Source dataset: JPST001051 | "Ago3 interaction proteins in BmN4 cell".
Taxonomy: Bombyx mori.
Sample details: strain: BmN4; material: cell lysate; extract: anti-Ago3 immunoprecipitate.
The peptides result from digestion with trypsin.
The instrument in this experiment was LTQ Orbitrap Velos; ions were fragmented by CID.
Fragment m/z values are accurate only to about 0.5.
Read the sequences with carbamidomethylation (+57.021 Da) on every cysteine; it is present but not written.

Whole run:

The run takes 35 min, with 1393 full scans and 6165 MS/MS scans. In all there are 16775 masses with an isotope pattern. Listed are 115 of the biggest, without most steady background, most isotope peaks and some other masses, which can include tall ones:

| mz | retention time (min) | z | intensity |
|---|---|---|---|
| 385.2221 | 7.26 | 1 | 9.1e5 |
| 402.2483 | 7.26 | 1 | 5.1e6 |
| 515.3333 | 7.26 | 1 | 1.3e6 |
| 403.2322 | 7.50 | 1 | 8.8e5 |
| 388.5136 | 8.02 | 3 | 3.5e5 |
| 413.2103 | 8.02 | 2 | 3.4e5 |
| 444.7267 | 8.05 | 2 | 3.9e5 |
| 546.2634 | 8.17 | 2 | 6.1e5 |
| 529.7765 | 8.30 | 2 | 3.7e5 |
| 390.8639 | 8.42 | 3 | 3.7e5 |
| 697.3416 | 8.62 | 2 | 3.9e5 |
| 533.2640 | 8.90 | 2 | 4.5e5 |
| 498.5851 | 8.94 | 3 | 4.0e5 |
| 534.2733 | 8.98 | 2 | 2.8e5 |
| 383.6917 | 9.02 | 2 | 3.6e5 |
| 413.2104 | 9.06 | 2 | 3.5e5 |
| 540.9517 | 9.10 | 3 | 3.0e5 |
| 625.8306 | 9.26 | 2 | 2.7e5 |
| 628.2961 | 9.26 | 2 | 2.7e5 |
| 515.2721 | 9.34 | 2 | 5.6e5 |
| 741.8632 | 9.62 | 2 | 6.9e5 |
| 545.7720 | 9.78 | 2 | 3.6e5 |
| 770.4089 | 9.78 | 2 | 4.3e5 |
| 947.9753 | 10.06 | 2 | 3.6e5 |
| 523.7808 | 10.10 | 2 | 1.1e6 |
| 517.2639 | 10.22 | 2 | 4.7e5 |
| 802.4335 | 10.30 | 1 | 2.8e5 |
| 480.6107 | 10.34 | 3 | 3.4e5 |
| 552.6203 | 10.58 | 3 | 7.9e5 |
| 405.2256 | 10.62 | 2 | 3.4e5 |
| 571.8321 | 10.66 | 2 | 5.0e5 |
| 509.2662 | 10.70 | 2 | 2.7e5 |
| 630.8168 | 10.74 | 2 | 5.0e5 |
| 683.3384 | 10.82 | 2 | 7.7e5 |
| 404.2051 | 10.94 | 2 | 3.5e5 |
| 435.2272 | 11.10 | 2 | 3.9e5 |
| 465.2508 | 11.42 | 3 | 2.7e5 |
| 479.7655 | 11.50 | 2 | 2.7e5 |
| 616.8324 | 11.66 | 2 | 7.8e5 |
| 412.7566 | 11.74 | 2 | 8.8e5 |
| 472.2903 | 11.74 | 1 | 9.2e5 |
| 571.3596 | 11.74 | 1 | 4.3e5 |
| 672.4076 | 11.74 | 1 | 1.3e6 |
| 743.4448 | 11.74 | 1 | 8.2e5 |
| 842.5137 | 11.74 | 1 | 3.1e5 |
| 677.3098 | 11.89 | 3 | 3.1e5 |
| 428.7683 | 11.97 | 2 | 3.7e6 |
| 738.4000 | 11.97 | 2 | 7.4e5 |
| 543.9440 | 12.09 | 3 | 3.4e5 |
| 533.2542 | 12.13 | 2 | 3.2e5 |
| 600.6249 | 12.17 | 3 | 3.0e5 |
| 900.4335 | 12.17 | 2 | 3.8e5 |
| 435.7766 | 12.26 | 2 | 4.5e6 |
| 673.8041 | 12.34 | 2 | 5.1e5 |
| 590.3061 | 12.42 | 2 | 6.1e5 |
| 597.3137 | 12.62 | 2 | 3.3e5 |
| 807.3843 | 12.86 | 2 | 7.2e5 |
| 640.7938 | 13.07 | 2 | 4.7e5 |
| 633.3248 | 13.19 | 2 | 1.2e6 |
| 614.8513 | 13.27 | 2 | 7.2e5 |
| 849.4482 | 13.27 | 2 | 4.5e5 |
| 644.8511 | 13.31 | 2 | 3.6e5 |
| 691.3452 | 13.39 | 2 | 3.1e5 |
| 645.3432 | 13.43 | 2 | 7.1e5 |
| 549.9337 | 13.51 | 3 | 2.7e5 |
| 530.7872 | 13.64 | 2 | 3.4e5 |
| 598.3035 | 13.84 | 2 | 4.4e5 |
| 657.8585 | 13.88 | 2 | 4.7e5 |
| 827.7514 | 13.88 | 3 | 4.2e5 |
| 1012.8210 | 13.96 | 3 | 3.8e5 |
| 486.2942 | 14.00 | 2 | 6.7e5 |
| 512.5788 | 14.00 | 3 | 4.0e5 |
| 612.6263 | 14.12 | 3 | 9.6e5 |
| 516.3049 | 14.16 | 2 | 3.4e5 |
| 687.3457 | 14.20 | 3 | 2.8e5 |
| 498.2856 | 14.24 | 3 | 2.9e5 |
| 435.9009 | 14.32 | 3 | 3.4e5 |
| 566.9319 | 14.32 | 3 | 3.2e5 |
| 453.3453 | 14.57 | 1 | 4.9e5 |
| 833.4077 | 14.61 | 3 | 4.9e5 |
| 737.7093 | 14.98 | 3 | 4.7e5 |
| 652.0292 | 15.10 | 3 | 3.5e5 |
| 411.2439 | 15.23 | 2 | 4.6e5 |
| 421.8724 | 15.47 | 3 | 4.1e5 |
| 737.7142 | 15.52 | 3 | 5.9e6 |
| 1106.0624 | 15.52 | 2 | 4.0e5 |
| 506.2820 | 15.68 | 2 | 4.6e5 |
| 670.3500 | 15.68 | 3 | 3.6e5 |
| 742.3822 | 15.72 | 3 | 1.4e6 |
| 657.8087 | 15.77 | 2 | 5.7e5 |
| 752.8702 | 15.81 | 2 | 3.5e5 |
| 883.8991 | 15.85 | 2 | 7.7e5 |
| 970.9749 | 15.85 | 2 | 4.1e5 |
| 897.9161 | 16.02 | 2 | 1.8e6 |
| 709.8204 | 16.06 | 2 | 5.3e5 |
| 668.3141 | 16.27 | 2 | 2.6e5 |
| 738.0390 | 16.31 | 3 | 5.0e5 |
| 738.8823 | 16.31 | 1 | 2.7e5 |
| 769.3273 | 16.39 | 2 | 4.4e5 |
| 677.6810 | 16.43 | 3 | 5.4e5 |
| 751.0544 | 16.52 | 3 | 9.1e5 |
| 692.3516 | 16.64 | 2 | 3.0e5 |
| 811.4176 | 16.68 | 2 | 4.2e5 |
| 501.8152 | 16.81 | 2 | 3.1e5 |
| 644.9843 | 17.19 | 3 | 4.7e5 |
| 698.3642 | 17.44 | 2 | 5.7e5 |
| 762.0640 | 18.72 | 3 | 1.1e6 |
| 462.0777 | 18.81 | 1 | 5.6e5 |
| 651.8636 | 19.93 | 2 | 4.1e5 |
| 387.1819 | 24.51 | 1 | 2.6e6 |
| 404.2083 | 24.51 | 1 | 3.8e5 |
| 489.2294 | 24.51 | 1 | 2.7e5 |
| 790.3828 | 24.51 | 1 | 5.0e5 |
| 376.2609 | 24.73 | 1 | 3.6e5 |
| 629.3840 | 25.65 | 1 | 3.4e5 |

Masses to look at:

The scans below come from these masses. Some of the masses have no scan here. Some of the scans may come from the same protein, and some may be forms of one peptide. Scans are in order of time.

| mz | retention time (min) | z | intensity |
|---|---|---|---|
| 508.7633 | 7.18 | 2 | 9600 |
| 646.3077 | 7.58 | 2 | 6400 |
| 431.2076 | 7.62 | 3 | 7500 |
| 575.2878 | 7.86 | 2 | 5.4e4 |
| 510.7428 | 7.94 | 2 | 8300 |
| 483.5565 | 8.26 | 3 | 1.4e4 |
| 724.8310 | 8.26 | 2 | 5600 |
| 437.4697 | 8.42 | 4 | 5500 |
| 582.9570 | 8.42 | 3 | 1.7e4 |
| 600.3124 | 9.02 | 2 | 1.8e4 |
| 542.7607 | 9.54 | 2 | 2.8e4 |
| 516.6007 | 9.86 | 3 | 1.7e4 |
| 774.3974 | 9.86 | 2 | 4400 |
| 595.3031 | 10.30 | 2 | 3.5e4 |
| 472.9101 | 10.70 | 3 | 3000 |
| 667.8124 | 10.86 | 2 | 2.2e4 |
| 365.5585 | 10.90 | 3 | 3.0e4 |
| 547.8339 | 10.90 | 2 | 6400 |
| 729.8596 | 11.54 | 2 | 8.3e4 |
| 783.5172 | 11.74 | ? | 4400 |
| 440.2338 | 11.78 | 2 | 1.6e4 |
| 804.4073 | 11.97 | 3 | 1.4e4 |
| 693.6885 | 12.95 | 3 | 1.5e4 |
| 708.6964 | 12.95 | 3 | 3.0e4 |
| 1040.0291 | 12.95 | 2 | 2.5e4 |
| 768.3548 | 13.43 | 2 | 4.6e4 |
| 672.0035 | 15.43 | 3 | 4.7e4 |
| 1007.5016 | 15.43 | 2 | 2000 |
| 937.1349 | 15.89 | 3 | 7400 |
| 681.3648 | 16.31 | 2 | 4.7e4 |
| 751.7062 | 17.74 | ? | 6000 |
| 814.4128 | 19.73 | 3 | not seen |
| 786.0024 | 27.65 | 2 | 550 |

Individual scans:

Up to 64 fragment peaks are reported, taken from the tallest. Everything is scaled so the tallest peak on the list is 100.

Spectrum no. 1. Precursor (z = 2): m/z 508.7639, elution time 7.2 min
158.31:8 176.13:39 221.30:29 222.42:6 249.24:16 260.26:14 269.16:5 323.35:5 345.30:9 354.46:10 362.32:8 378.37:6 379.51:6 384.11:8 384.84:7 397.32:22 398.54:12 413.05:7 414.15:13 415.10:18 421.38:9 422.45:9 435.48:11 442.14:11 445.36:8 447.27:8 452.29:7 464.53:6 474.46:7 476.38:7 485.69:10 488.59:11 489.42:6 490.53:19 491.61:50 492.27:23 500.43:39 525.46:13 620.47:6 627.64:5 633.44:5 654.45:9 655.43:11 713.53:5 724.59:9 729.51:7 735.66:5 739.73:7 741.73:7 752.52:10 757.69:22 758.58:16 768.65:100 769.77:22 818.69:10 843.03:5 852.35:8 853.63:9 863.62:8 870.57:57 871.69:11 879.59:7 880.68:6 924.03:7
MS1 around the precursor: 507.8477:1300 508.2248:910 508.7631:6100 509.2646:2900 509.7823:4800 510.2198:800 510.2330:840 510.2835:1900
Identified fragments: 260.26 = y2 +IK; 397.32 = y3 +H; 525.46 = y4 +Q; 654.45 = y5 +E; 768.65 = y6 +N; 384.84 = y6(2+); 435.48 = y7(2+) +T; 249.24 = b2 +FT; 492.27 = b4 +NE; 620.47 = b5 +Q; 870.57 = b7 +HI; 345.30 = b3-H2O; 474.46 = b4-H2O; 853.63 = b7-NH3; 221.30 = a2; 729.51 = a6; 769.77 = y6+i; 871.69 = b7+i
Possible identities:
* FTNEQHIK	high
From: BAT2 N-terminal domain-containing protein (A0A8R2R4Q4)

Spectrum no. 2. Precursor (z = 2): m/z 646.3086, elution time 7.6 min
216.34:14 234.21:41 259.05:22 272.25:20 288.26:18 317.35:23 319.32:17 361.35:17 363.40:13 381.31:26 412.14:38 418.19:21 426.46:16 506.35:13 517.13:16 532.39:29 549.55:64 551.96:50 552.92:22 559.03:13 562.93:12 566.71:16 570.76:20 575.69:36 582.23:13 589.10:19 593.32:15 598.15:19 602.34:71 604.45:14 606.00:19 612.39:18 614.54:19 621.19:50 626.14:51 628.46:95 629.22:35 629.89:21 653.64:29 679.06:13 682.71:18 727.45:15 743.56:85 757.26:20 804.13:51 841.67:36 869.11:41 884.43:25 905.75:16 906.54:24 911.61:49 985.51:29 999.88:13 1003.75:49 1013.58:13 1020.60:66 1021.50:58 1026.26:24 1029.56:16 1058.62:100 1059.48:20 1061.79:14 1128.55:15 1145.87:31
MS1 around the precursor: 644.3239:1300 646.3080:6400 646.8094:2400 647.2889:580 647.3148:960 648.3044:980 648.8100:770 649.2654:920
Identified fragments: 234.21 = y2 +SK; 381.31 = y3 +F; 549.55 = y5 +PA; 905.75 = y8 +QNN; 1020.60 = y9 +D; 589.10 = y10(2+) +R; 272.25 = b2 +DR; 743.56 = b6; 911.61 = b8 +PA; 1058.62 = b9 +F; 1145.87 = b10 +S; 216.34 = y2-H2O; 532.39 = y5-NH3; 612.39 = b5-NH3; 1128.55 = b10-NH3; 363.40 = y3-H2O or b6-H2O(2+); 1059.48 = b9+i
Possible identities:
* DRDQNNPAFSK	high
From: BAT2 N-terminal domain-containing protein (A0A8R2R4Q4)

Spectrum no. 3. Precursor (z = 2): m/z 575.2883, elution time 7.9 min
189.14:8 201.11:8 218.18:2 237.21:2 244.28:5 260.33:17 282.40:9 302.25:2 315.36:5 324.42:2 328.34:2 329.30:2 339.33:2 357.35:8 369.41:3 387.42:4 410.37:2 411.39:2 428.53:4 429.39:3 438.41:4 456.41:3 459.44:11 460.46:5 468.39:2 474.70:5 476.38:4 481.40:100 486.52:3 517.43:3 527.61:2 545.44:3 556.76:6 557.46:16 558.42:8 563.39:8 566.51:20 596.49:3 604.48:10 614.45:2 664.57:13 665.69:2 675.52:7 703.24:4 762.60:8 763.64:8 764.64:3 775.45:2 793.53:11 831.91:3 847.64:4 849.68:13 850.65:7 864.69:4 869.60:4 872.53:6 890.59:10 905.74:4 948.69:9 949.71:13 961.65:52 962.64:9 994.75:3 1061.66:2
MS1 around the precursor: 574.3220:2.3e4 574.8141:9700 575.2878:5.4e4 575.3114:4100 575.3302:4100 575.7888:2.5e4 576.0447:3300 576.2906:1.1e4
Identified fragments: 260.33 = y2 +IK; 476.38 = y4 +TD; 563.39 = y5 +S; 282.40 = y5(2+); 664.57 = y6 +T; 793.53 = y7 +E; 864.69 = y8 +A; 961.65 = y9 +P; 481.40 = y9(2+); 189.14 = b2 +ST; 890.59 = b9; 459.44 = y4-NH3; 545.44 = y5-H2O; 847.64 = y8-NH3; 339.33 = b4-H2O; 468.39 = b5-H2O; 872.53 = b9-H2O; 329.30 = a4; 566.51 = precursor-H2O(2+); 665.69 = y6+i; 962.64 = y9+i
Possible identities:
* STPAETSTDIK	very high
From: BAT2 N-terminal domain-containing protein (A0A8R2R4Q4)

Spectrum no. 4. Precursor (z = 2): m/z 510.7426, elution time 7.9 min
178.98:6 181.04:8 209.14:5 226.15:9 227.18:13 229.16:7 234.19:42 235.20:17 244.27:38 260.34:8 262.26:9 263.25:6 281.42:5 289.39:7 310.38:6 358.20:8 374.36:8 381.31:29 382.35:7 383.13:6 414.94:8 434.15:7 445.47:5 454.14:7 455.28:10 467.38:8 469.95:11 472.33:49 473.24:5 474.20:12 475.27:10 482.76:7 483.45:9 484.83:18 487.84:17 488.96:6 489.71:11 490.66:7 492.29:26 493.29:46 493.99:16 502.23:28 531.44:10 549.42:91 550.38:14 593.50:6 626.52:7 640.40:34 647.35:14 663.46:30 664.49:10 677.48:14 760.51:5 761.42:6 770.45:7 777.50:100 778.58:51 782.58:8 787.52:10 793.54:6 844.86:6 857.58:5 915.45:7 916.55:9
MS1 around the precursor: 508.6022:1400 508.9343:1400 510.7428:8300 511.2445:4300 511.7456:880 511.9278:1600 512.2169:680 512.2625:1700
Relative to scan 2, the neutral mass is about 271.13 Da lighter. Recurring here: that scan's y2, y3 and y5. Moved by the same mass: scan 2's b6 to 472.33 (b4 here), b8 to 640.40 (b6 here), b9 to 787.52 (b7 here).
Identified fragments: 234.19 = y2 +SK; 381.31 = y3 +F; 549.42 = y5 +PA; 663.46 = y6 +N; 777.50 = y7 +N; 244.27 = b2 +DQ; 358.20 = b3 +N; 472.33 = b4 +N; 640.40 = b6 +PA; 787.52 = b7 +F; 531.44 = y5-H2O; 760.51 = y7-NH3; 226.15 = b2-H2O; 227.18 = b2-NH3; 455.28 = b4-NH3; 770.45 = b7-NH3; 382.35 = y3+i; 473.24 = b4+i; 550.38 = y5+i; 664.49 = y6+i; 778.58 = y7+i
Possible identities:
* DQNNPAFSK	very high
From: BAT2 N-terminal domain-containing protein (A0A8R2R4Q4)

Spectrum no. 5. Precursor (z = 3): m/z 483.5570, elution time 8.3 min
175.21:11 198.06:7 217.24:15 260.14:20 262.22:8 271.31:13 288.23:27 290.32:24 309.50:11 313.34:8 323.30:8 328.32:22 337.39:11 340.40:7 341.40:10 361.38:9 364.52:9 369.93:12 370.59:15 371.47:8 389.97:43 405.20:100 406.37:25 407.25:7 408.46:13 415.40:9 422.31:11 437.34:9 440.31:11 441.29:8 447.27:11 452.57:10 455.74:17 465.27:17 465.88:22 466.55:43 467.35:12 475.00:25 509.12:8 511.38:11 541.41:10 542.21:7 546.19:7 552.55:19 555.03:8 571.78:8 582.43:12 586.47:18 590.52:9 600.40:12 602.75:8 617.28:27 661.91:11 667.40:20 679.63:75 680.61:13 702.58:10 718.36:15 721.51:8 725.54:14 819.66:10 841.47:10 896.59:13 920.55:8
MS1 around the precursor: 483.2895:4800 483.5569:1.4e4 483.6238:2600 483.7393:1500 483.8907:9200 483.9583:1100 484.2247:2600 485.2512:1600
Identified fragments: 175.21 = y1 +R; 290.32 = y2 +D; 405.20 = y3 +D; 552.55 = y9(2+); 667.40 = y11(2+) +TE; 217.24 = b2 +DT; 702.58 = b6; 466.55 = b8(2+) +DN; 406.37 = y3+i
Possible identities:
* DTEEVKDNIDDR	very high
From: BAT2 N-terminal domain-containing protein (A0A8R2R4Q4)

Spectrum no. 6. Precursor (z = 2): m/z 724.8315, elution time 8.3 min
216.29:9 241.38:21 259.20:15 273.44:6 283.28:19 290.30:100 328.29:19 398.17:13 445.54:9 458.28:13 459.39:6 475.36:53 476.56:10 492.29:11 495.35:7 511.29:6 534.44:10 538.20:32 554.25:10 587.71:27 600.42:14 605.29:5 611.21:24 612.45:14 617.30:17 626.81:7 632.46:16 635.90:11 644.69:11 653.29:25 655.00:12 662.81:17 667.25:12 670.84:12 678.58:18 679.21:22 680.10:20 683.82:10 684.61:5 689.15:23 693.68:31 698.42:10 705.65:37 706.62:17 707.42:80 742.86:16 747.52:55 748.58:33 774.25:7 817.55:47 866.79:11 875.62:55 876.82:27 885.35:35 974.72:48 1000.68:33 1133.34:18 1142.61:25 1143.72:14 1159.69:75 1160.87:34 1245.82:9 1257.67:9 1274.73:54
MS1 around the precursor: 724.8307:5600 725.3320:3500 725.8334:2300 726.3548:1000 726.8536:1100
Identified fragments: 290.30 = y2 +DR; 632.46 = y5 +NID; 747.52 = y6 +D; 875.62 = y7 +K; 974.72 = y8 +V; 475.36 = b4; 817.55 = b7 +VKD; 1159.69 = b10 +NID; 1274.73 = b11 +D; 273.44 = y2-NH3; 328.29 = b3-H2O; 1142.61 = b10-NH3; 1257.67 = b11-NH3; 476.56 = b4+i; 748.58 = y6+i; 876.82 = y7+i; 1143.72 = b10-NH3+i; 1160.87 = b10+i
Possible identities:
* DTEEVKDNIDDR	very high
From: BAT2 N-terminal domain-containing protein (A0A8R2R4Q4)

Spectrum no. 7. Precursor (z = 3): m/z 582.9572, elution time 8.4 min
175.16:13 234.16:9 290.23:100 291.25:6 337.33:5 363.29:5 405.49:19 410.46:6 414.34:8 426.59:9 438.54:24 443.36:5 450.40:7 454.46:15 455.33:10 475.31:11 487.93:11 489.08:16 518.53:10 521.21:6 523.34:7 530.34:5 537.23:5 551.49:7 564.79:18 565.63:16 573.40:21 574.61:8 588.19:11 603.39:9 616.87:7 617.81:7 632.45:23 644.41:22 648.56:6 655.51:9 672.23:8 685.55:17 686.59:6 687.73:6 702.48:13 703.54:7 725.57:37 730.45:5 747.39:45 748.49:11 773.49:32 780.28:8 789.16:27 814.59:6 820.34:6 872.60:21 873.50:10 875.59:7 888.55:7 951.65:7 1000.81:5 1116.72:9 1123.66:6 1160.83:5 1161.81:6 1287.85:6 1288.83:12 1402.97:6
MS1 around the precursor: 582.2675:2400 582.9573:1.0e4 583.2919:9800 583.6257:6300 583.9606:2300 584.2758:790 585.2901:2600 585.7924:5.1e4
Against scan 6, this peptide measures about 298.20 Da heavier. The peaks in common include scan 6's y2, y5, y6 and y7. Moved by the same mass: that scan's b4 to 773.49 (b7 here).
Identified fragments: 175.16 = y1 +R; 290.23 = y2 +D; 518.53 = y4 +ID; 632.45 = y5 +N; 747.39 = y6 +D; 875.59 = y7 +K; 438.54 = y7(2+); 487.93 = y8(2+) +V; 616.87 = y10(2+) +EE; 789.16 = y13(2+) +KDT; 414.34 = b4; 644.41 = b6 +TE; 773.49 = b7 +E; 872.60 = b8 +V; 672.23 = b12(2+); 730.45 = y6-NH3; 748.49 = y6+i; 873.50 = b8+i
Possible identities:
* AVKDTEEVKDNIDDR	very high
From: BAT2 N-terminal domain-containing protein (A0A8R2R4Q4)

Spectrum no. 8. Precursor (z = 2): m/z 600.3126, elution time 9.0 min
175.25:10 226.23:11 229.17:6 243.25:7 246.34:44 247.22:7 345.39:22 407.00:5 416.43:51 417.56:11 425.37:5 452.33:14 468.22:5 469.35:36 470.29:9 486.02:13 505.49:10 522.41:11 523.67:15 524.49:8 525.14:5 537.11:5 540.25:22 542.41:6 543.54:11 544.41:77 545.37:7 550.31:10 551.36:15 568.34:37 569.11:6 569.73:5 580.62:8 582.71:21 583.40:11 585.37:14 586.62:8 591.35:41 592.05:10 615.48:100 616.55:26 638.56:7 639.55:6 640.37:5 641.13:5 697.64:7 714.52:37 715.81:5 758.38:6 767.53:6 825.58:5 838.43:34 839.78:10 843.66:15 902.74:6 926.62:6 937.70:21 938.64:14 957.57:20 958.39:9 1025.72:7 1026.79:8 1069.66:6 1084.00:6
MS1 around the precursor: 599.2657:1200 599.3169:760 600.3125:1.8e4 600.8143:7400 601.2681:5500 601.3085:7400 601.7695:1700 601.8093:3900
Identified fragments: 175.25 = y1 +R; 246.34 = y2 +A; 345.39 = y3 +V; 416.43 = y4 +A; 544.41 = y5 +Q; 615.48 = y6 +A; 714.52 = y7 +V; 843.66 = y8 +E; 957.57 = y9 +N; 243.25 = b2 +QN; 585.37 = b5 +NEV; 1025.72 = b10; 229.17 = y2-NH3; 697.64 = y7-NH3; 825.58 = y8-H2O; 226.23 = b2-NH3; 468.22 = b4-H2O; 469.35 = b4-NH3; 568.34 = b5-NH3; 638.56 = b6-H2O; 767.53 = b7-NH3; 838.43 = b8-NH3; 926.62 = a9; 591.35 = precursor-H2O(2+); 417.56 = y4+i; 470.29 = b4-NH3+i; 545.37 = y5+i; 616.55 = y6+i; 958.39 = y9+i
Possible identities:
* QNNEVAQAVAR	very high
From: BAT2 N-terminal domain-containing protein (A0A8R2R4Q4)

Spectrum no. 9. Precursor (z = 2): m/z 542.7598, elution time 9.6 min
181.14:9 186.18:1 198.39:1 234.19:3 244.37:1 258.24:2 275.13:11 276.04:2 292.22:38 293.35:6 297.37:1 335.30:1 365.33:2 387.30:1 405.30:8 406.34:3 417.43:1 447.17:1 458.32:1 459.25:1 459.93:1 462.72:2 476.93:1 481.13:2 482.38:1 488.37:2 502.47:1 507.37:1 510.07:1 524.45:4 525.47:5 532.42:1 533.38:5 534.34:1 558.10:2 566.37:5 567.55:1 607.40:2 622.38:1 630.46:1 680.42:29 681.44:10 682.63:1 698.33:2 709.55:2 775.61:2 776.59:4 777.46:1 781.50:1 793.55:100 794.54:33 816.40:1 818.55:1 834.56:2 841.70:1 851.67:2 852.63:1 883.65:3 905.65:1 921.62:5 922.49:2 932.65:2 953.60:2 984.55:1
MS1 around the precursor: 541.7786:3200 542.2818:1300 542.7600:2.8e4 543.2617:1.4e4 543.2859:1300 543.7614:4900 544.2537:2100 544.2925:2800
Identified fragments: 234.19 = y2 +SK; 365.33 = y3 +M; 566.37 = y5 +SN; 680.42 = y6 +N; 793.55 = y7 +L; 292.22 = b2 +YQ; 405.30 = b3 +L; 776.59 = y7-NH3; 275.13 = b2-NH3; 834.56 = b7-NH3; 406.34 = b3+i; 567.55 = y5+i; 681.44 = y6+i; 777.46 = y7-NH3+i; 794.54 = y7+i
Possible identities:
* YQLNSNMSK	very high
From: BAT2 N-terminal domain-containing protein (A0A8R2R4Q4)

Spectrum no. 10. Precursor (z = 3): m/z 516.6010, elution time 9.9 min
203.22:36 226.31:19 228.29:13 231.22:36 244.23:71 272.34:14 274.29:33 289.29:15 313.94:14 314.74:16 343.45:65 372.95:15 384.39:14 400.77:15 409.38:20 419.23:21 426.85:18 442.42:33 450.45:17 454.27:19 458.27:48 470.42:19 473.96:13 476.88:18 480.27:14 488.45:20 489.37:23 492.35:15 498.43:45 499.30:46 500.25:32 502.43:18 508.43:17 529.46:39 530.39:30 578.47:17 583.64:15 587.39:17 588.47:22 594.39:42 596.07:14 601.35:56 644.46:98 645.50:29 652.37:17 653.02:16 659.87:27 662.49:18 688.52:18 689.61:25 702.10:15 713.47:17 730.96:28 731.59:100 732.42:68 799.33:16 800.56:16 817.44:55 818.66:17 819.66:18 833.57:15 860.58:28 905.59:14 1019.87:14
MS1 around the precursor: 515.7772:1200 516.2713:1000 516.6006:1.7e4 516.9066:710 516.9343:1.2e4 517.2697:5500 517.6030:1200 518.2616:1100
Identified fragments: 244.23 = y2 +PK; 343.45 = y3 +V; 442.42 = y4 +V; 529.46 = y5 +S; 644.46 = y6 +D; 731.59 = y7 +S; 860.58 = y8 +E; 231.22 = b2 +TE; 488.45 = b4 +KE; 601.35 = b5 +L; 688.52 = b6 +S; 817.44 = b7 +E; 409.38 = b7(2+); 653.02 = b12(2+); 226.31 = y2-H2O; 594.39 = b11-H2O(2+); 203.22 = a2; 645.50 = y6+i
Possible identities:
* TEKELSESDSVVPK	very high
From: BAT2 N-terminal domain-containing protein (A0A8R2R4Q4)

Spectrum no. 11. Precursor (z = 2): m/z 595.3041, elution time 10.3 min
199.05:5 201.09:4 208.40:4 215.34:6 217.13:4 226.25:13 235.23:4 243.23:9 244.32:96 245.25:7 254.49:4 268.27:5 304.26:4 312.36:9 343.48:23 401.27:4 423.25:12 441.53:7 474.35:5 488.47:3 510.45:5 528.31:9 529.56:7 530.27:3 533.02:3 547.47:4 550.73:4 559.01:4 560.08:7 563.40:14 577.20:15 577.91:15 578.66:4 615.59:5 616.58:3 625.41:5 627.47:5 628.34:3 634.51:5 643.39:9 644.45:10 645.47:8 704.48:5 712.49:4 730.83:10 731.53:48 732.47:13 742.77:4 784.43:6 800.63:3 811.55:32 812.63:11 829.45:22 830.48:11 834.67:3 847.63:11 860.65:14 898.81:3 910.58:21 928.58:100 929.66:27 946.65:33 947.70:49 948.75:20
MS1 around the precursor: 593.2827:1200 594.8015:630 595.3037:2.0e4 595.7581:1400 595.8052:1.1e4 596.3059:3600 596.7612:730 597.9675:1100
Against scan 10, this peptide measures about 358.19 Da lighter. The peaks in common include scan 10's y2, y3, y5, y6, y7 and y8. Moved by the same mass: that scan's b5 to 243.23 (b2 here).
Identified fragments: 244.32 = y2 +PK; 343.48 = y3 +V; 529.56 = y5 +SV; 644.45 = y6 +D; 731.53 = y7 +S; 860.65 = y8 +E; 947.70 = y9 +S; 243.23 = b2 +EL; 847.63 = b8; 946.65 = b9 +V; 627.47 = y6-NH3; 312.36 = b3-H2O; 441.53 = b4-H2O; 643.39 = b6-H2O; 829.45 = b8-H2O; 928.58 = b9-H2O; 215.34 = a2; 226.25 = y2-H2O or b2-NH3; 732.47 = y7+i; 830.48 = b8-H2O+i; 948.75 = y9+i
Possible identities:
* ELSESDSVVPK	very high
From: BAT2 N-terminal domain-containing protein (A0A8R2R4Q4)

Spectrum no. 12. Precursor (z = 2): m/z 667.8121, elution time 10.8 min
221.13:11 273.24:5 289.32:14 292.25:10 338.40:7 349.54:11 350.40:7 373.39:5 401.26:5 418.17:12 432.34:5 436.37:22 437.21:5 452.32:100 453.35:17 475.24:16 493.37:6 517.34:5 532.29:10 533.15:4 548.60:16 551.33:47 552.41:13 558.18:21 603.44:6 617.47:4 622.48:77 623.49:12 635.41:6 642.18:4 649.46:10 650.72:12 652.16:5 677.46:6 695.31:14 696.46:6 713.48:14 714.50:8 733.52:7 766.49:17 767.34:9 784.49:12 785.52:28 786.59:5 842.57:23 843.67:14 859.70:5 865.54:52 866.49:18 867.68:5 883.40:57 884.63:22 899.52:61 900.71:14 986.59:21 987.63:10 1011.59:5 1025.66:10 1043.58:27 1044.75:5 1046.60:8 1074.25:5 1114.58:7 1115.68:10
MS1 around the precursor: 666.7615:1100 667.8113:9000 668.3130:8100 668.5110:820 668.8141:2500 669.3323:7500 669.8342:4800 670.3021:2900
Identified fragments: 289.32 = y2 +NR; 452.32 = y3 +Y; 551.33 = y4 +V; 622.48 = y5 +A; 785.52 = y6 +Y; 842.57 = y7 +G; 899.52 = y8 +G; 986.59 = y9 +S; 1043.58 = y10 +G; 1114.58 = y11 +A; 221.13 = b2 +GY; 292.25 = b3 +A; 436.37 = b5 +GS; 493.37 = b6 +G; 713.48 = b8 +GY; 784.49 = b9 +A; 883.40 = b10 +V; 1046.60 = b11 +Y; 1025.66 = y10-H2O; 475.24 = b6-H2O; 532.29 = b7-H2O; 695.31 = b8-H2O; 766.49 = b9-H2O; 865.54 = b10-H2O; 437.21 = b5+i; 453.35 = y3+i; 533.15 = b7-H2O+i; 552.41 = y4+i; 623.49 = y5+i; 696.46 = b8-H2O+i; 714.50 = b8+i; 767.34 = b9-H2O+i; 786.59 = y6+i; 843.67 = y7+i; 866.49 = b10-H2O+i; 900.71 = y8+i; 987.63 = y9+i; 1044.75 = y10+i
Possible identities:
* GYAGSGGYAVYNR	very high
From: BAT2 N-terminal domain-containing protein (A0A8R2R4Q4)

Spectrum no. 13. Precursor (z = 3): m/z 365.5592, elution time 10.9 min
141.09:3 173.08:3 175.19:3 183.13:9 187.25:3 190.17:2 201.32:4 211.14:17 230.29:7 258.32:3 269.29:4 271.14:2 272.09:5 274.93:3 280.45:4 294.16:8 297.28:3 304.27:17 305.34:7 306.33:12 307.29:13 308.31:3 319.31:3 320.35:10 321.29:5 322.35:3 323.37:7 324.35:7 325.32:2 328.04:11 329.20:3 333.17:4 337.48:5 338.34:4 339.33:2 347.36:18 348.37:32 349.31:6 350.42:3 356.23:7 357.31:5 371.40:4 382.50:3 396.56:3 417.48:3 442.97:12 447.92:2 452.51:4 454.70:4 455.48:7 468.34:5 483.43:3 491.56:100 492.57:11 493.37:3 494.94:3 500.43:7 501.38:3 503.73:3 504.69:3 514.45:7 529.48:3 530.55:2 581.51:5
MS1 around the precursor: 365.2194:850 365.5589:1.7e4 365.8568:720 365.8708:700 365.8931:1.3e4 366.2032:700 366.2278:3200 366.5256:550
Identified fragments: 175.19 = y1 +R; 304.27 = y2 +E; 514.45 = y4 +PI; 442.97 = y7(2+) +LKE; 491.56 = y8(2+) +P; 328.04 = y8(3+); 211.14 = b2 +IP; 324.35 = b3 +L; 581.51 = b5 +KE; 306.33 = b3-H2O; 307.29 = b3-NH3
Possible identities:
* IPLKEPIER	very high
From: BAT2 N-terminal domain-containing protein (A0A8R2R4Q4)

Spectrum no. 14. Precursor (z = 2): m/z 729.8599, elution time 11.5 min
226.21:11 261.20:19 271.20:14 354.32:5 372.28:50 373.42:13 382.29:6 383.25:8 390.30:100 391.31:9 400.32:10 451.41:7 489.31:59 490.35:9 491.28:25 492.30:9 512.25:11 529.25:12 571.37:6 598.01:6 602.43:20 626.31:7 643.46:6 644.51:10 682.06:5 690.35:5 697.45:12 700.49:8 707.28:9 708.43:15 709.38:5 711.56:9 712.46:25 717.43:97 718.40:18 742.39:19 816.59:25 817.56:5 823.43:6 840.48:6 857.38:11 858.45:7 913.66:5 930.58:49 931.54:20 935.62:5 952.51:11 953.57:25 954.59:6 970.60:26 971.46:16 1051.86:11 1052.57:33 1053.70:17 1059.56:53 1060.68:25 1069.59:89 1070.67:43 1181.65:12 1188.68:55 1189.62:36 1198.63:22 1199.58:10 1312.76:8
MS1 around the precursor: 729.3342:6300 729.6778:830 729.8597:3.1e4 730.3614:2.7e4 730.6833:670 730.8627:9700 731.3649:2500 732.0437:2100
Identified fragments: 261.20 = y2 +NK; 390.30 = y3 +E; 489.31 = y4 +V; 602.43 = y5 +L; 717.43 = y6 +D; 816.59 = y7 +V; 930.58 = y8 +N; 1059.56 = y9 +E; 1188.68 = y10 +E; 644.51 = y11(2+) +V; 271.20 = b3 +GNV; 400.32 = b4 +E; 529.25 = b5 +E; 643.46 = b6 +N; 742.39 = b7 +V; 857.38 = b8 +D; 970.60 = b9 +L; 1069.59 = b10 +V; 1198.63 = b11 +E; 1312.76 = b12 +N; 700.49 = y6-NH3; 913.66 = y8-NH3; 382.29 = b4-H2O; 383.25 = b4-NH3; 512.25 = b5-NH3; 626.31 = b6-NH3; 840.48 = b8-NH3; 952.51 = b9-H2O; 953.57 = b9-NH3; 1052.57 = b10-NH3; 1181.65 = b11-NH3; 372.28 = a4 or y3-H2O; 391.31 = y3+i; 490.35 = y4+i; 718.40 = y6+i; 817.56 = y7+i; 858.45 = b8+i; 931.54 = y8+i; 954.59 = b9-NH3+i; 971.46 = b9+i; 1053.70 = b10-NH3+i; 1060.68 = y9+i; 1070.67 = b10+i; 1189.62 = y10+i; 1199.58 = b11+i
Possible identities:
* GNVEENVDLVENK	very high
From: BAT2 N-terminal domain-containing protein (A0A8R2R4Q4)

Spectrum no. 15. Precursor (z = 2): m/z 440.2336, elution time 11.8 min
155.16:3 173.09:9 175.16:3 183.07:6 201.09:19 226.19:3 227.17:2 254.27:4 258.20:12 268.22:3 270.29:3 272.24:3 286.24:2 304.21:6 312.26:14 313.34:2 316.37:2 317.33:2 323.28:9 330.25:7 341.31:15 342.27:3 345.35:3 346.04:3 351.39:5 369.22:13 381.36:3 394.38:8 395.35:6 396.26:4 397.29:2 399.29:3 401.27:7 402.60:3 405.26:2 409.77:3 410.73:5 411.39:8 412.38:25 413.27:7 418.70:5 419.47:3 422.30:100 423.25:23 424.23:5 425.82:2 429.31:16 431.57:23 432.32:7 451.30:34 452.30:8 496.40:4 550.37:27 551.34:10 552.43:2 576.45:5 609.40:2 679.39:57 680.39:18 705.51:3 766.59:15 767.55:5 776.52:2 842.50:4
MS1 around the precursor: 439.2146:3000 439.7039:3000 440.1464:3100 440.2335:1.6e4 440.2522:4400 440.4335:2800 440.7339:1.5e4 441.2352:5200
Identified fragments: 175.16 = y1 +R; 304.21 = y2 +E; 451.30 = y3 +F; 550.37 = y4 +V; 679.39 = y5 +E; 766.59 = y6 +S; 201.09 = b2 +LS; 330.25 = b3 +E; 429.31 = b4 +V; 576.45 = b5 +F; 705.51 = b6 +E; 286.24 = y2-H2O; 312.26 = b3-H2O; 173.09 = a2; 401.27 = a4; 431.57 = precursor-H2O(2+); 452.30 = y3+i; 551.34 = y4+i; 680.39 = y5+i; 767.55 = y6+i
Possible identities:
* LSEVFER	very high
From: BAT2 N-terminal domain-containing protein (A0A8R2R4Q4)

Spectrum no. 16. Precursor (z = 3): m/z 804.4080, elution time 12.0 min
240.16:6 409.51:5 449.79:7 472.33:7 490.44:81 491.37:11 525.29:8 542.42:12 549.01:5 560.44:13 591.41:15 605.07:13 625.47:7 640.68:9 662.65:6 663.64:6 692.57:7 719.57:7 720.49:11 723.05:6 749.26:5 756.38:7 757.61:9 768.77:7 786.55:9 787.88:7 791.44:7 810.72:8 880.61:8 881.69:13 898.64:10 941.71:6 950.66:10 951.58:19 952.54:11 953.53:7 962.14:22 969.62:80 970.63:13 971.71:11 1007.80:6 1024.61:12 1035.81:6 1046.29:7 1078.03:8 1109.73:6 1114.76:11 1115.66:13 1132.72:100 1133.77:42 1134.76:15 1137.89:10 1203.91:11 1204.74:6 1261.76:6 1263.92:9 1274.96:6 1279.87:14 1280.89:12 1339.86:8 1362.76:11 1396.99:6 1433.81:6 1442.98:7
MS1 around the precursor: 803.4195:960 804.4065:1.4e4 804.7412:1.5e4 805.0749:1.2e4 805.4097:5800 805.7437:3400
Identified fragments: 490.44 = y4; 591.41 = y5 +T; 719.57 = y6 +Q; 1035.81 = y9 +TSQ; 1132.72 = y10 +P; 1203.91 = y11 +A; 1274.96 = y12 +A; 1442.98 = y14 +PA; 757.61 = y15(2+) +A; 1078.03 = y23(2+); 560.44 = b6; 756.38 = b8 +PV; 898.64 = b10 +AA; 969.62 = b11 +A; 1137.89 = b13 +PA; 605.07 = b14(2+) +A; 1279.87 = b15 +A; 640.68 = b15(2+); 1114.76 = y10-H2O; 1115.66 = y10-NH3; 240.16 = b2-H2O; 542.42 = b6-H2O; 880.61 = b10-H2O; 881.69 = b10-NH3; 951.58 = b11-H2O; 1261.76 = b15-H2O; 941.71 = a11; 491.37 = y4+i; 952.54 = b11-H2O+i; 970.63 = b11+i; 1133.77 = y10+i; 1204.74 = y11+i; 1280.89 = b15+i
Possible identities:
* QESGSAPVAAAPAAAPTSQQTPAFR	very high
From: BAT2 N-terminal domain-containing protein (A0A8R2R4Q4)

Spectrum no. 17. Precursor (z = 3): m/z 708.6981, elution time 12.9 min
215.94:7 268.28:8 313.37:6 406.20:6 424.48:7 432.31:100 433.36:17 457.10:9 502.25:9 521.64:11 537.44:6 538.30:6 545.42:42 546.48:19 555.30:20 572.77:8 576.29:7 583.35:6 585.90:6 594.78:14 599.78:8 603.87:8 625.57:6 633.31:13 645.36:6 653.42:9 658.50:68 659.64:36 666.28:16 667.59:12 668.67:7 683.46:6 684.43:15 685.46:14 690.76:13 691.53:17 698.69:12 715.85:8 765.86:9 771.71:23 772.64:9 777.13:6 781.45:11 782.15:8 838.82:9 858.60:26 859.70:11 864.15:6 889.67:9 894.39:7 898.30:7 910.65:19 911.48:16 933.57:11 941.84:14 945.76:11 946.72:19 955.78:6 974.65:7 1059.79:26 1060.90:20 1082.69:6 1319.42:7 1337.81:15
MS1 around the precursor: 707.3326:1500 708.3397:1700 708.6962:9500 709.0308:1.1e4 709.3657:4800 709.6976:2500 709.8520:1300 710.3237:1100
Identified fragments: 432.31 = y4; 545.42 = y5 +L; 658.50 = y6 +L; 771.71 = y7 +L; 858.60 = y8 +S; 1059.79 = y10 +NS; 777.13 = y14(2+); 898.30 = y16(2+) +QN; 941.84 = y17(2+) +S; 666.28 = y18(3+) +N; 555.30 = b5-NH3; 684.43 = b6-NH3; 781.45 = b14-H2O(2+); 945.76 = y9 or b17(2+); 433.36 = y4+i; 546.48 = y5+i; 659.64 = y6+i; 772.64 = y7+i; 859.70 = y8+i; 1060.90 = y10+i
Possible identities:
* QNSQNENLHNSSLLLPTSK	very high
From: BAT2 N-terminal domain-containing protein (A0A8R2R4Q4)

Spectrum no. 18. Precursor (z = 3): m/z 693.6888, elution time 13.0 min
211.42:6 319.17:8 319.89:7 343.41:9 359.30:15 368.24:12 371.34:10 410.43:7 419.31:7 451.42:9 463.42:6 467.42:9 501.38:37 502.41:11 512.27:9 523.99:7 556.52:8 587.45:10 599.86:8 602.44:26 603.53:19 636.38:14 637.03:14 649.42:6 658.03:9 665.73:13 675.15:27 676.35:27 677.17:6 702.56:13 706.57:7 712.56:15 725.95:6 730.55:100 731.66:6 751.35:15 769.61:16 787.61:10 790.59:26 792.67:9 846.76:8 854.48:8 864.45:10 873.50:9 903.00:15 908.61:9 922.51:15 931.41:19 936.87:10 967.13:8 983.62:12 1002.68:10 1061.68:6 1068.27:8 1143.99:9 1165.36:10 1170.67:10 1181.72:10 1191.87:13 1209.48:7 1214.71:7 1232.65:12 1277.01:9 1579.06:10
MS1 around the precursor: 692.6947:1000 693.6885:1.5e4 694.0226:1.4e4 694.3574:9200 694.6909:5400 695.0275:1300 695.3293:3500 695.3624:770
Identified fragments: 501.38 = y5; 602.44 = y6 +T; 730.55 = y7 +Q; 371.34 = b4; 587.45 = b6 +SE; 787.61 = b8 +TV; 967.13 = b20(2+); 712.56 = y7-H2O; 769.61 = b8-H2O; 1232.65 = b13-H2O; 731.66 = y7+i
Possible identities:
* SIGISETVSSDSSVQTPGSIK	high
From: BAT2 N-terminal domain-containing protein (A0A8R2R4Q4)

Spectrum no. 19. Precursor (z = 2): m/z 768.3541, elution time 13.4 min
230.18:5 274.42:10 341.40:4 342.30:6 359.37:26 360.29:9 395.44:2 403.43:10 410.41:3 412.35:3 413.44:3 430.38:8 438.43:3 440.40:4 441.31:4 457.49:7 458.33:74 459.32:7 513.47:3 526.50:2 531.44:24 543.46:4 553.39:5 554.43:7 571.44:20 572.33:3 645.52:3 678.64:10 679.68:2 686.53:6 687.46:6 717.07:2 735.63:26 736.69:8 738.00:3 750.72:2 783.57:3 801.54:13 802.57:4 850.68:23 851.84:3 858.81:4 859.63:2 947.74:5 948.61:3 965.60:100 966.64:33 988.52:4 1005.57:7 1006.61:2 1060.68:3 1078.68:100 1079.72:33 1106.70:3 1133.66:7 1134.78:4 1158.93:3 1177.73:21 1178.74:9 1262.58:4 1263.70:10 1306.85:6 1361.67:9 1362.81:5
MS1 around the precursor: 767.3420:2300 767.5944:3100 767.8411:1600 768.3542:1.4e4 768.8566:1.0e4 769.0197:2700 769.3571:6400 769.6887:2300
Identified fragments: 274.42 = y2 +VR; 403.43 = y3 +E; 531.44 = y4 +Q; 678.64 = y5 +F; 735.63 = y6 +G; 850.68 = y7 +D; 965.60 = y8 +D; 1078.68 = y9 +I; 1177.73 = y10 +V; 1306.85 = y11 +E; 230.18 = b2 +ND; 359.37 = b3 +E; 458.33 = b4 +V; 571.44 = b5 +I; 686.53 = b6 +D; 801.54 = b7 +D; 1005.57 = b9 +GF; 1133.66 = b10 +Q; 1262.58 = b11 +E; 1361.67 = b12 +V; 513.47 = y4-H2O; 1060.68 = y9-H2O; 341.40 = b3-H2O; 342.30 = b3-NH3; 440.40 = b4-H2O; 553.39 = b5-H2O; 554.43 = b5-NH3; 783.57 = b7-H2O; 988.52 = b9-NH3; 430.38 = a4; 543.46 = a5; 360.29 = b3+i; 459.32 = b4+i; 572.33 = b5+i; 679.68 = y5+i; 736.69 = y6+i; 802.57 = b7+i; 851.84 = y7+i; 966.64 = y8+i; 1006.61 = b9+i; 1079.72 = y9+i; 1134.78 = b10+i; 1178.74 = y10+i; 1362.81 = b12+i
Possible identities:
* NDEVIDDGFQEVR	very high
From: BAT2 N-terminal domain-containing protein (A0A8R2R4Q4)

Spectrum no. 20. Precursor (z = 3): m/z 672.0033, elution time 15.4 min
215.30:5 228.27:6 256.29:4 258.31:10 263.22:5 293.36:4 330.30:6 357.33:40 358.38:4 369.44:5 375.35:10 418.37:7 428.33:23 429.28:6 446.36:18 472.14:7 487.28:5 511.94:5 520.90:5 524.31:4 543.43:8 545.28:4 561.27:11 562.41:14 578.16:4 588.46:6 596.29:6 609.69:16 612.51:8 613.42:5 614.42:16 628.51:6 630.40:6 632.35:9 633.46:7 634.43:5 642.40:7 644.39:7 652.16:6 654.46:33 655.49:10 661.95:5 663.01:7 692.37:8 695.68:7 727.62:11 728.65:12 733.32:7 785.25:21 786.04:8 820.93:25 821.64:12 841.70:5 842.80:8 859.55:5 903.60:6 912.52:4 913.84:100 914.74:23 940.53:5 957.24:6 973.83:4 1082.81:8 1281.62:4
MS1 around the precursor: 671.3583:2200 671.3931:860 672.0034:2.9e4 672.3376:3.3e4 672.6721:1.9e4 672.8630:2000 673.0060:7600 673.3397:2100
Identified fragments: 520.90 = y9(2+); 642.40 = y11(2+) +QD; 727.62 = y13(2+) +AV; 785.25 = y14(2+) +D; 913.84 = y16(2+) +WA; 609.69 = y16(3+); 957.24 = y17(2+) +S; 375.35 = b3 +TSW; 446.36 = b4 +A; 561.27 = b5 +D; 632.35 = b6 +A; 859.55 = b8 +VQ; 357.33 = b3-H2O; 428.33 = b4-H2O; 614.42 = b6-H2O; 358.38 = b3-H2O+i; 429.28 = b4-H2O+i
Possible identities:
* TSWADAVQDEQTHIATLK	very high
From: BAT2 N-terminal domain-containing protein (A0A8R2R4Q4)

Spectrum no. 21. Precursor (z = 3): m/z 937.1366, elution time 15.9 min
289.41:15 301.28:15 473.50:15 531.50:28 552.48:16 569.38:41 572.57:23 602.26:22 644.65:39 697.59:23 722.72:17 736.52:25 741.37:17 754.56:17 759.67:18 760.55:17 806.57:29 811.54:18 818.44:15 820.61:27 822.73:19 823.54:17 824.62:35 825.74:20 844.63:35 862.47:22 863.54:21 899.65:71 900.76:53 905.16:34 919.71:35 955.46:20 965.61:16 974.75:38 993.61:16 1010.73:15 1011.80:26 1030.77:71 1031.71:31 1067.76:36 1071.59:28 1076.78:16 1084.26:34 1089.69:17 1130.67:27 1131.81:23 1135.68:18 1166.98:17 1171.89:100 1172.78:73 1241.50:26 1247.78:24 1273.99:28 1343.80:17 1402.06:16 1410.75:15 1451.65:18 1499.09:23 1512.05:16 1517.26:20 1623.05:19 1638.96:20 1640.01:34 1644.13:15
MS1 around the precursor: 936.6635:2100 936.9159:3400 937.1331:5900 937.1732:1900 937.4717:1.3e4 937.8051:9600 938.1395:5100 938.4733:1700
Identified fragments: 289.41 = y2 +NR; 531.50 = y4 +LE; 644.65 = y5 +I; 759.67 = y6 +D; 1171.89 = y10; 1644.13 = y14; 822.73 = y14(2+); 899.65 = b8; 1067.76 = b10 +PA; 1638.96 = b15; 1172.78 = y10+i
Possible identities:
* SDKPDELNPAVQDQTPTTIDILENR	moderate
From: BAT2 N-terminal domain-containing protein (A0A8R2R4Q4), if the peptide is right

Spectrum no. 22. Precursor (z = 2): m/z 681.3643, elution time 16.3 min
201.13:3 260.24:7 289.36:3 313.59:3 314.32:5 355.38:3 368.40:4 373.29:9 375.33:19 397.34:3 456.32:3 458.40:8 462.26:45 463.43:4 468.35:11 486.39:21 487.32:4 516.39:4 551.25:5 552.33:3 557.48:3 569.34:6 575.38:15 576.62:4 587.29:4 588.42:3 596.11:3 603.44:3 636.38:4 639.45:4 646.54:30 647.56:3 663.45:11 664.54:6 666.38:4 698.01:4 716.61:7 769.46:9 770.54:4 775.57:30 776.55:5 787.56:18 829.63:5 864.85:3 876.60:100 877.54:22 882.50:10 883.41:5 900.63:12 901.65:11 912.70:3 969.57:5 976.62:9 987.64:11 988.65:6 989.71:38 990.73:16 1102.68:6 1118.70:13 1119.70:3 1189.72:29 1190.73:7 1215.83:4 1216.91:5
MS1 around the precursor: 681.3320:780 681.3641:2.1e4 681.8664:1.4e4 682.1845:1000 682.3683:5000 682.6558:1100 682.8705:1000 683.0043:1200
Identified fragments: 260.24 = y2 +LK; 375.33 = y3 +D; 462.26 = y4 +S; 575.38 = y5 +I; 646.54 = y6 +A; 775.57 = y7 +E; 876.60 = y8 +T; 989.71 = y9 +I; 1118.70 = y10 +E; 1189.72 = y11 +A; 373.29 = b4; 486.39 = b5 +I; 587.29 = b6 +T; 716.61 = b7 +E; 787.56 = b8 +A; 900.63 = b9 +I; 987.64 = b10 +S; 1102.68 = b11 +D; 1215.83 = b12 +L; 557.48 = y5-H2O; 355.38 = b4-H2O; 468.35 = b5-H2O; 569.34 = b6-H2O; 769.46 = b8-H2O; 882.50 = b9-H2O; 969.57 = b10-H2O; 458.40 = a5; 463.43 = y4+i; 487.32 = b5+i; 647.56 = y6+i; 770.54 = b8-H2O+i; 776.55 = y7+i; 877.54 = y8+i; 883.41 = b9-H2O+i; 988.65 = b10+i; 990.73 = y9+i; 1119.70 = y10+i; 1190.73 = y11+i
Possible identities:
* TAAEITEAISDLK	very high
From: BAT2 N-terminal domain-containing protein (A0A8R2R4Q4)

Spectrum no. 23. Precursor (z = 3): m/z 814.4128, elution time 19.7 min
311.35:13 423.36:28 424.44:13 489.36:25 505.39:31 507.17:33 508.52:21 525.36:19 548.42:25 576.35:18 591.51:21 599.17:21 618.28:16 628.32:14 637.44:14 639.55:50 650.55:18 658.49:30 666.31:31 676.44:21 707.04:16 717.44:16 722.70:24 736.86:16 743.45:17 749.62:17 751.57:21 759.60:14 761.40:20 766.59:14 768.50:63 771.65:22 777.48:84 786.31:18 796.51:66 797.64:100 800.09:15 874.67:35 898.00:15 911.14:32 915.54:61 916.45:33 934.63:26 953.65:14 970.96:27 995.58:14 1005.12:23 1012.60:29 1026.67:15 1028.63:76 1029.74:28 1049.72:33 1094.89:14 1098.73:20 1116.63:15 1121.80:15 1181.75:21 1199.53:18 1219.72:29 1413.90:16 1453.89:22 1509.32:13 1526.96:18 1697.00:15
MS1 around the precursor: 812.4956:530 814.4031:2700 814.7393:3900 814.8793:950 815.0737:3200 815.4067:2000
Identified fragments: 525.36 = y4; 639.55 = y5 +N; 768.50 = y6 +E; 915.54 = y7 +F; 1028.63 = y8 +I; 1005.12 = y18(2+); 548.42 = b5; 676.44 = b7 +GA; 777.48 = b8 +T; 1413.90 = b14; 1526.96 = b15 +I; 1453.89 = y12-NH3; 658.49 = b7-H2O; 953.65 = b10-H2O; 591.51 = b12-H2O(2+); 874.67 = b9 or y15-H2O(2+); 916.45 = y7+i; 1029.74 = y8+i
Possible identities:
* TSMLDGATPPVETIIFENTNYK	high
From: BAT2 N-terminal domain-containing protein (A0A8R2R4Q4)

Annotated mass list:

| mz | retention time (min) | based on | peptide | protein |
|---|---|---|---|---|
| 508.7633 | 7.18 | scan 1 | FTNEQHIK | BAT2 N-terminal domain-containing protein (A0A8R2R4Q4) |
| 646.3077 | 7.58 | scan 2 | DRDQNNPAFSK | BAT2 N-terminal domain-containing protein (A0A8R2R4Q4) |
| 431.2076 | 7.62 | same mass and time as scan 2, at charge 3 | DRDQNNPAFSK | BAT2 N-terminal domain-containing protein (A0A8R2R4Q4) |
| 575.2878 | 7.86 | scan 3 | STPAETSTDIK | BAT2 N-terminal domain-containing protein (A0A8R2R4Q4) |
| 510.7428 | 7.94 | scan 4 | DQNNPAFSK | BAT2 N-terminal domain-containing protein (A0A8R2R4Q4) |
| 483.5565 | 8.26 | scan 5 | DTEEVKDNIDDR | BAT2 N-terminal domain-containing protein (A0A8R2R4Q4) |
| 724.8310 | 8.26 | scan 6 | DTEEVKDNIDDR | BAT2 N-terminal domain-containing protein (A0A8R2R4Q4) |
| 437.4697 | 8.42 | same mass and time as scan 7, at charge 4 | AVKDTEEVKDNIDDR | BAT2 N-terminal domain-containing protein (A0A8R2R4Q4) |
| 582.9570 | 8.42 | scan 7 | AVKDTEEVKDNIDDR | BAT2 N-terminal domain-containing protein (A0A8R2R4Q4) |
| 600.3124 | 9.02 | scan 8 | QNNEVAQAVAR | BAT2 N-terminal domain-containing protein (A0A8R2R4Q4) |
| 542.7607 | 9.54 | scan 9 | YQLNSNMSK | BAT2 N-terminal domain-containing protein (A0A8R2R4Q4) |
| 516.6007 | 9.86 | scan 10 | TEKELSESDSVVPK | BAT2 N-terminal domain-containing protein (A0A8R2R4Q4) |
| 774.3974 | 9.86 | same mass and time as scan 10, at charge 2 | TEKELSESDSVVPK | BAT2 N-terminal domain-containing protein (A0A8R2R4Q4) |
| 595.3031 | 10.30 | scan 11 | ELSESDSVVPK | BAT2 N-terminal domain-containing protein (A0A8R2R4Q4) |
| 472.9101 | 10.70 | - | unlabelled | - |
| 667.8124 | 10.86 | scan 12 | GYAGSGGYAVYNR | BAT2 N-terminal domain-containing protein (A0A8R2R4Q4) |
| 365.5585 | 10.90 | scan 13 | IPLKEPIER | BAT2 N-terminal domain-containing protein (A0A8R2R4Q4) |
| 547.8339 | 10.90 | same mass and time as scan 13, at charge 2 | IPLKEPIER | BAT2 N-terminal domain-containing protein (A0A8R2R4Q4) |
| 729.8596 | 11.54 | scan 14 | GNVEENVDLVENK | BAT2 N-terminal domain-containing protein (A0A8R2R4Q4) |
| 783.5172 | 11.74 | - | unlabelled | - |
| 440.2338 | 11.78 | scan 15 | LSEVFER | BAT2 N-terminal domain-containing protein (A0A8R2R4Q4) |
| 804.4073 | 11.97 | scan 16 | QESGSAPVAAAPAAAPTSQQTPAFR | BAT2 N-terminal domain-containing protein (A0A8R2R4Q4) |
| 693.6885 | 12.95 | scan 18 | SIGISETVSSDSSVQTPGSIK | BAT2 N-terminal domain-containing protein (A0A8R2R4Q4) |
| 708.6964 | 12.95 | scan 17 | QNSQNENLHNSSLLLPTSK | BAT2 N-terminal domain-containing protein (A0A8R2R4Q4) |
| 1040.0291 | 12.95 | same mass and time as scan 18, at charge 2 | SIGISETVSSDSSVQTPGSIK | BAT2 N-terminal domain-containing protein (A0A8R2R4Q4) |
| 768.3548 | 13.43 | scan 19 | NDEVIDDGFQEVR | BAT2 N-terminal domain-containing protein (A0A8R2R4Q4) |
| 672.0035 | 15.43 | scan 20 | TSWADAVQDEQTHIATLK | BAT2 N-terminal domain-containing protein (A0A8R2R4Q4) |
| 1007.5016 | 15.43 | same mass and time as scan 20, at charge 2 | TSWADAVQDEQTHIATLK | BAT2 N-terminal domain-containing protein (A0A8R2R4Q4) |
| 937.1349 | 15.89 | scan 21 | SDKPDELNPAVQDQTPTTIDILENR (uncertain) | BAT2 N-terminal domain-containing protein (A0A8R2R4Q4), if the peptide is right |
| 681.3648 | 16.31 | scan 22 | TAAEITEAISDLK | BAT2 N-terminal domain-containing protein (A0A8R2R4Q4) |
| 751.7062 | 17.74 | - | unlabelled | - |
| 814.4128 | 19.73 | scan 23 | TSMLDGATPPVETIIFENTNYK | BAT2 N-terminal domain-containing protein (A0A8R2R4Q4) |
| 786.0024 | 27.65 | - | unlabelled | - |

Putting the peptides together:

- Scans 1, 2, 3, 4, 5, 6, 7, 8, 9, 10, 11, 12, 13, 14, 15, 16, 17, 18, 19, 20, 22 and 23: 21 peptides of BAT2 N-terminal domain-containing protein (A0A8R2R4Q4). These scans cover residues 178-202, 343-353, 553-563, 698-704, 706-726, 746-763, 879-897, 916-929, 966-982, 995-1007, 1132-1146, 1231-1243, 1248-1260, 1376-1388, 1396-1406, 1419-1440 and 1452-1460 of its 2045 residues. Scan 21 may belong here too.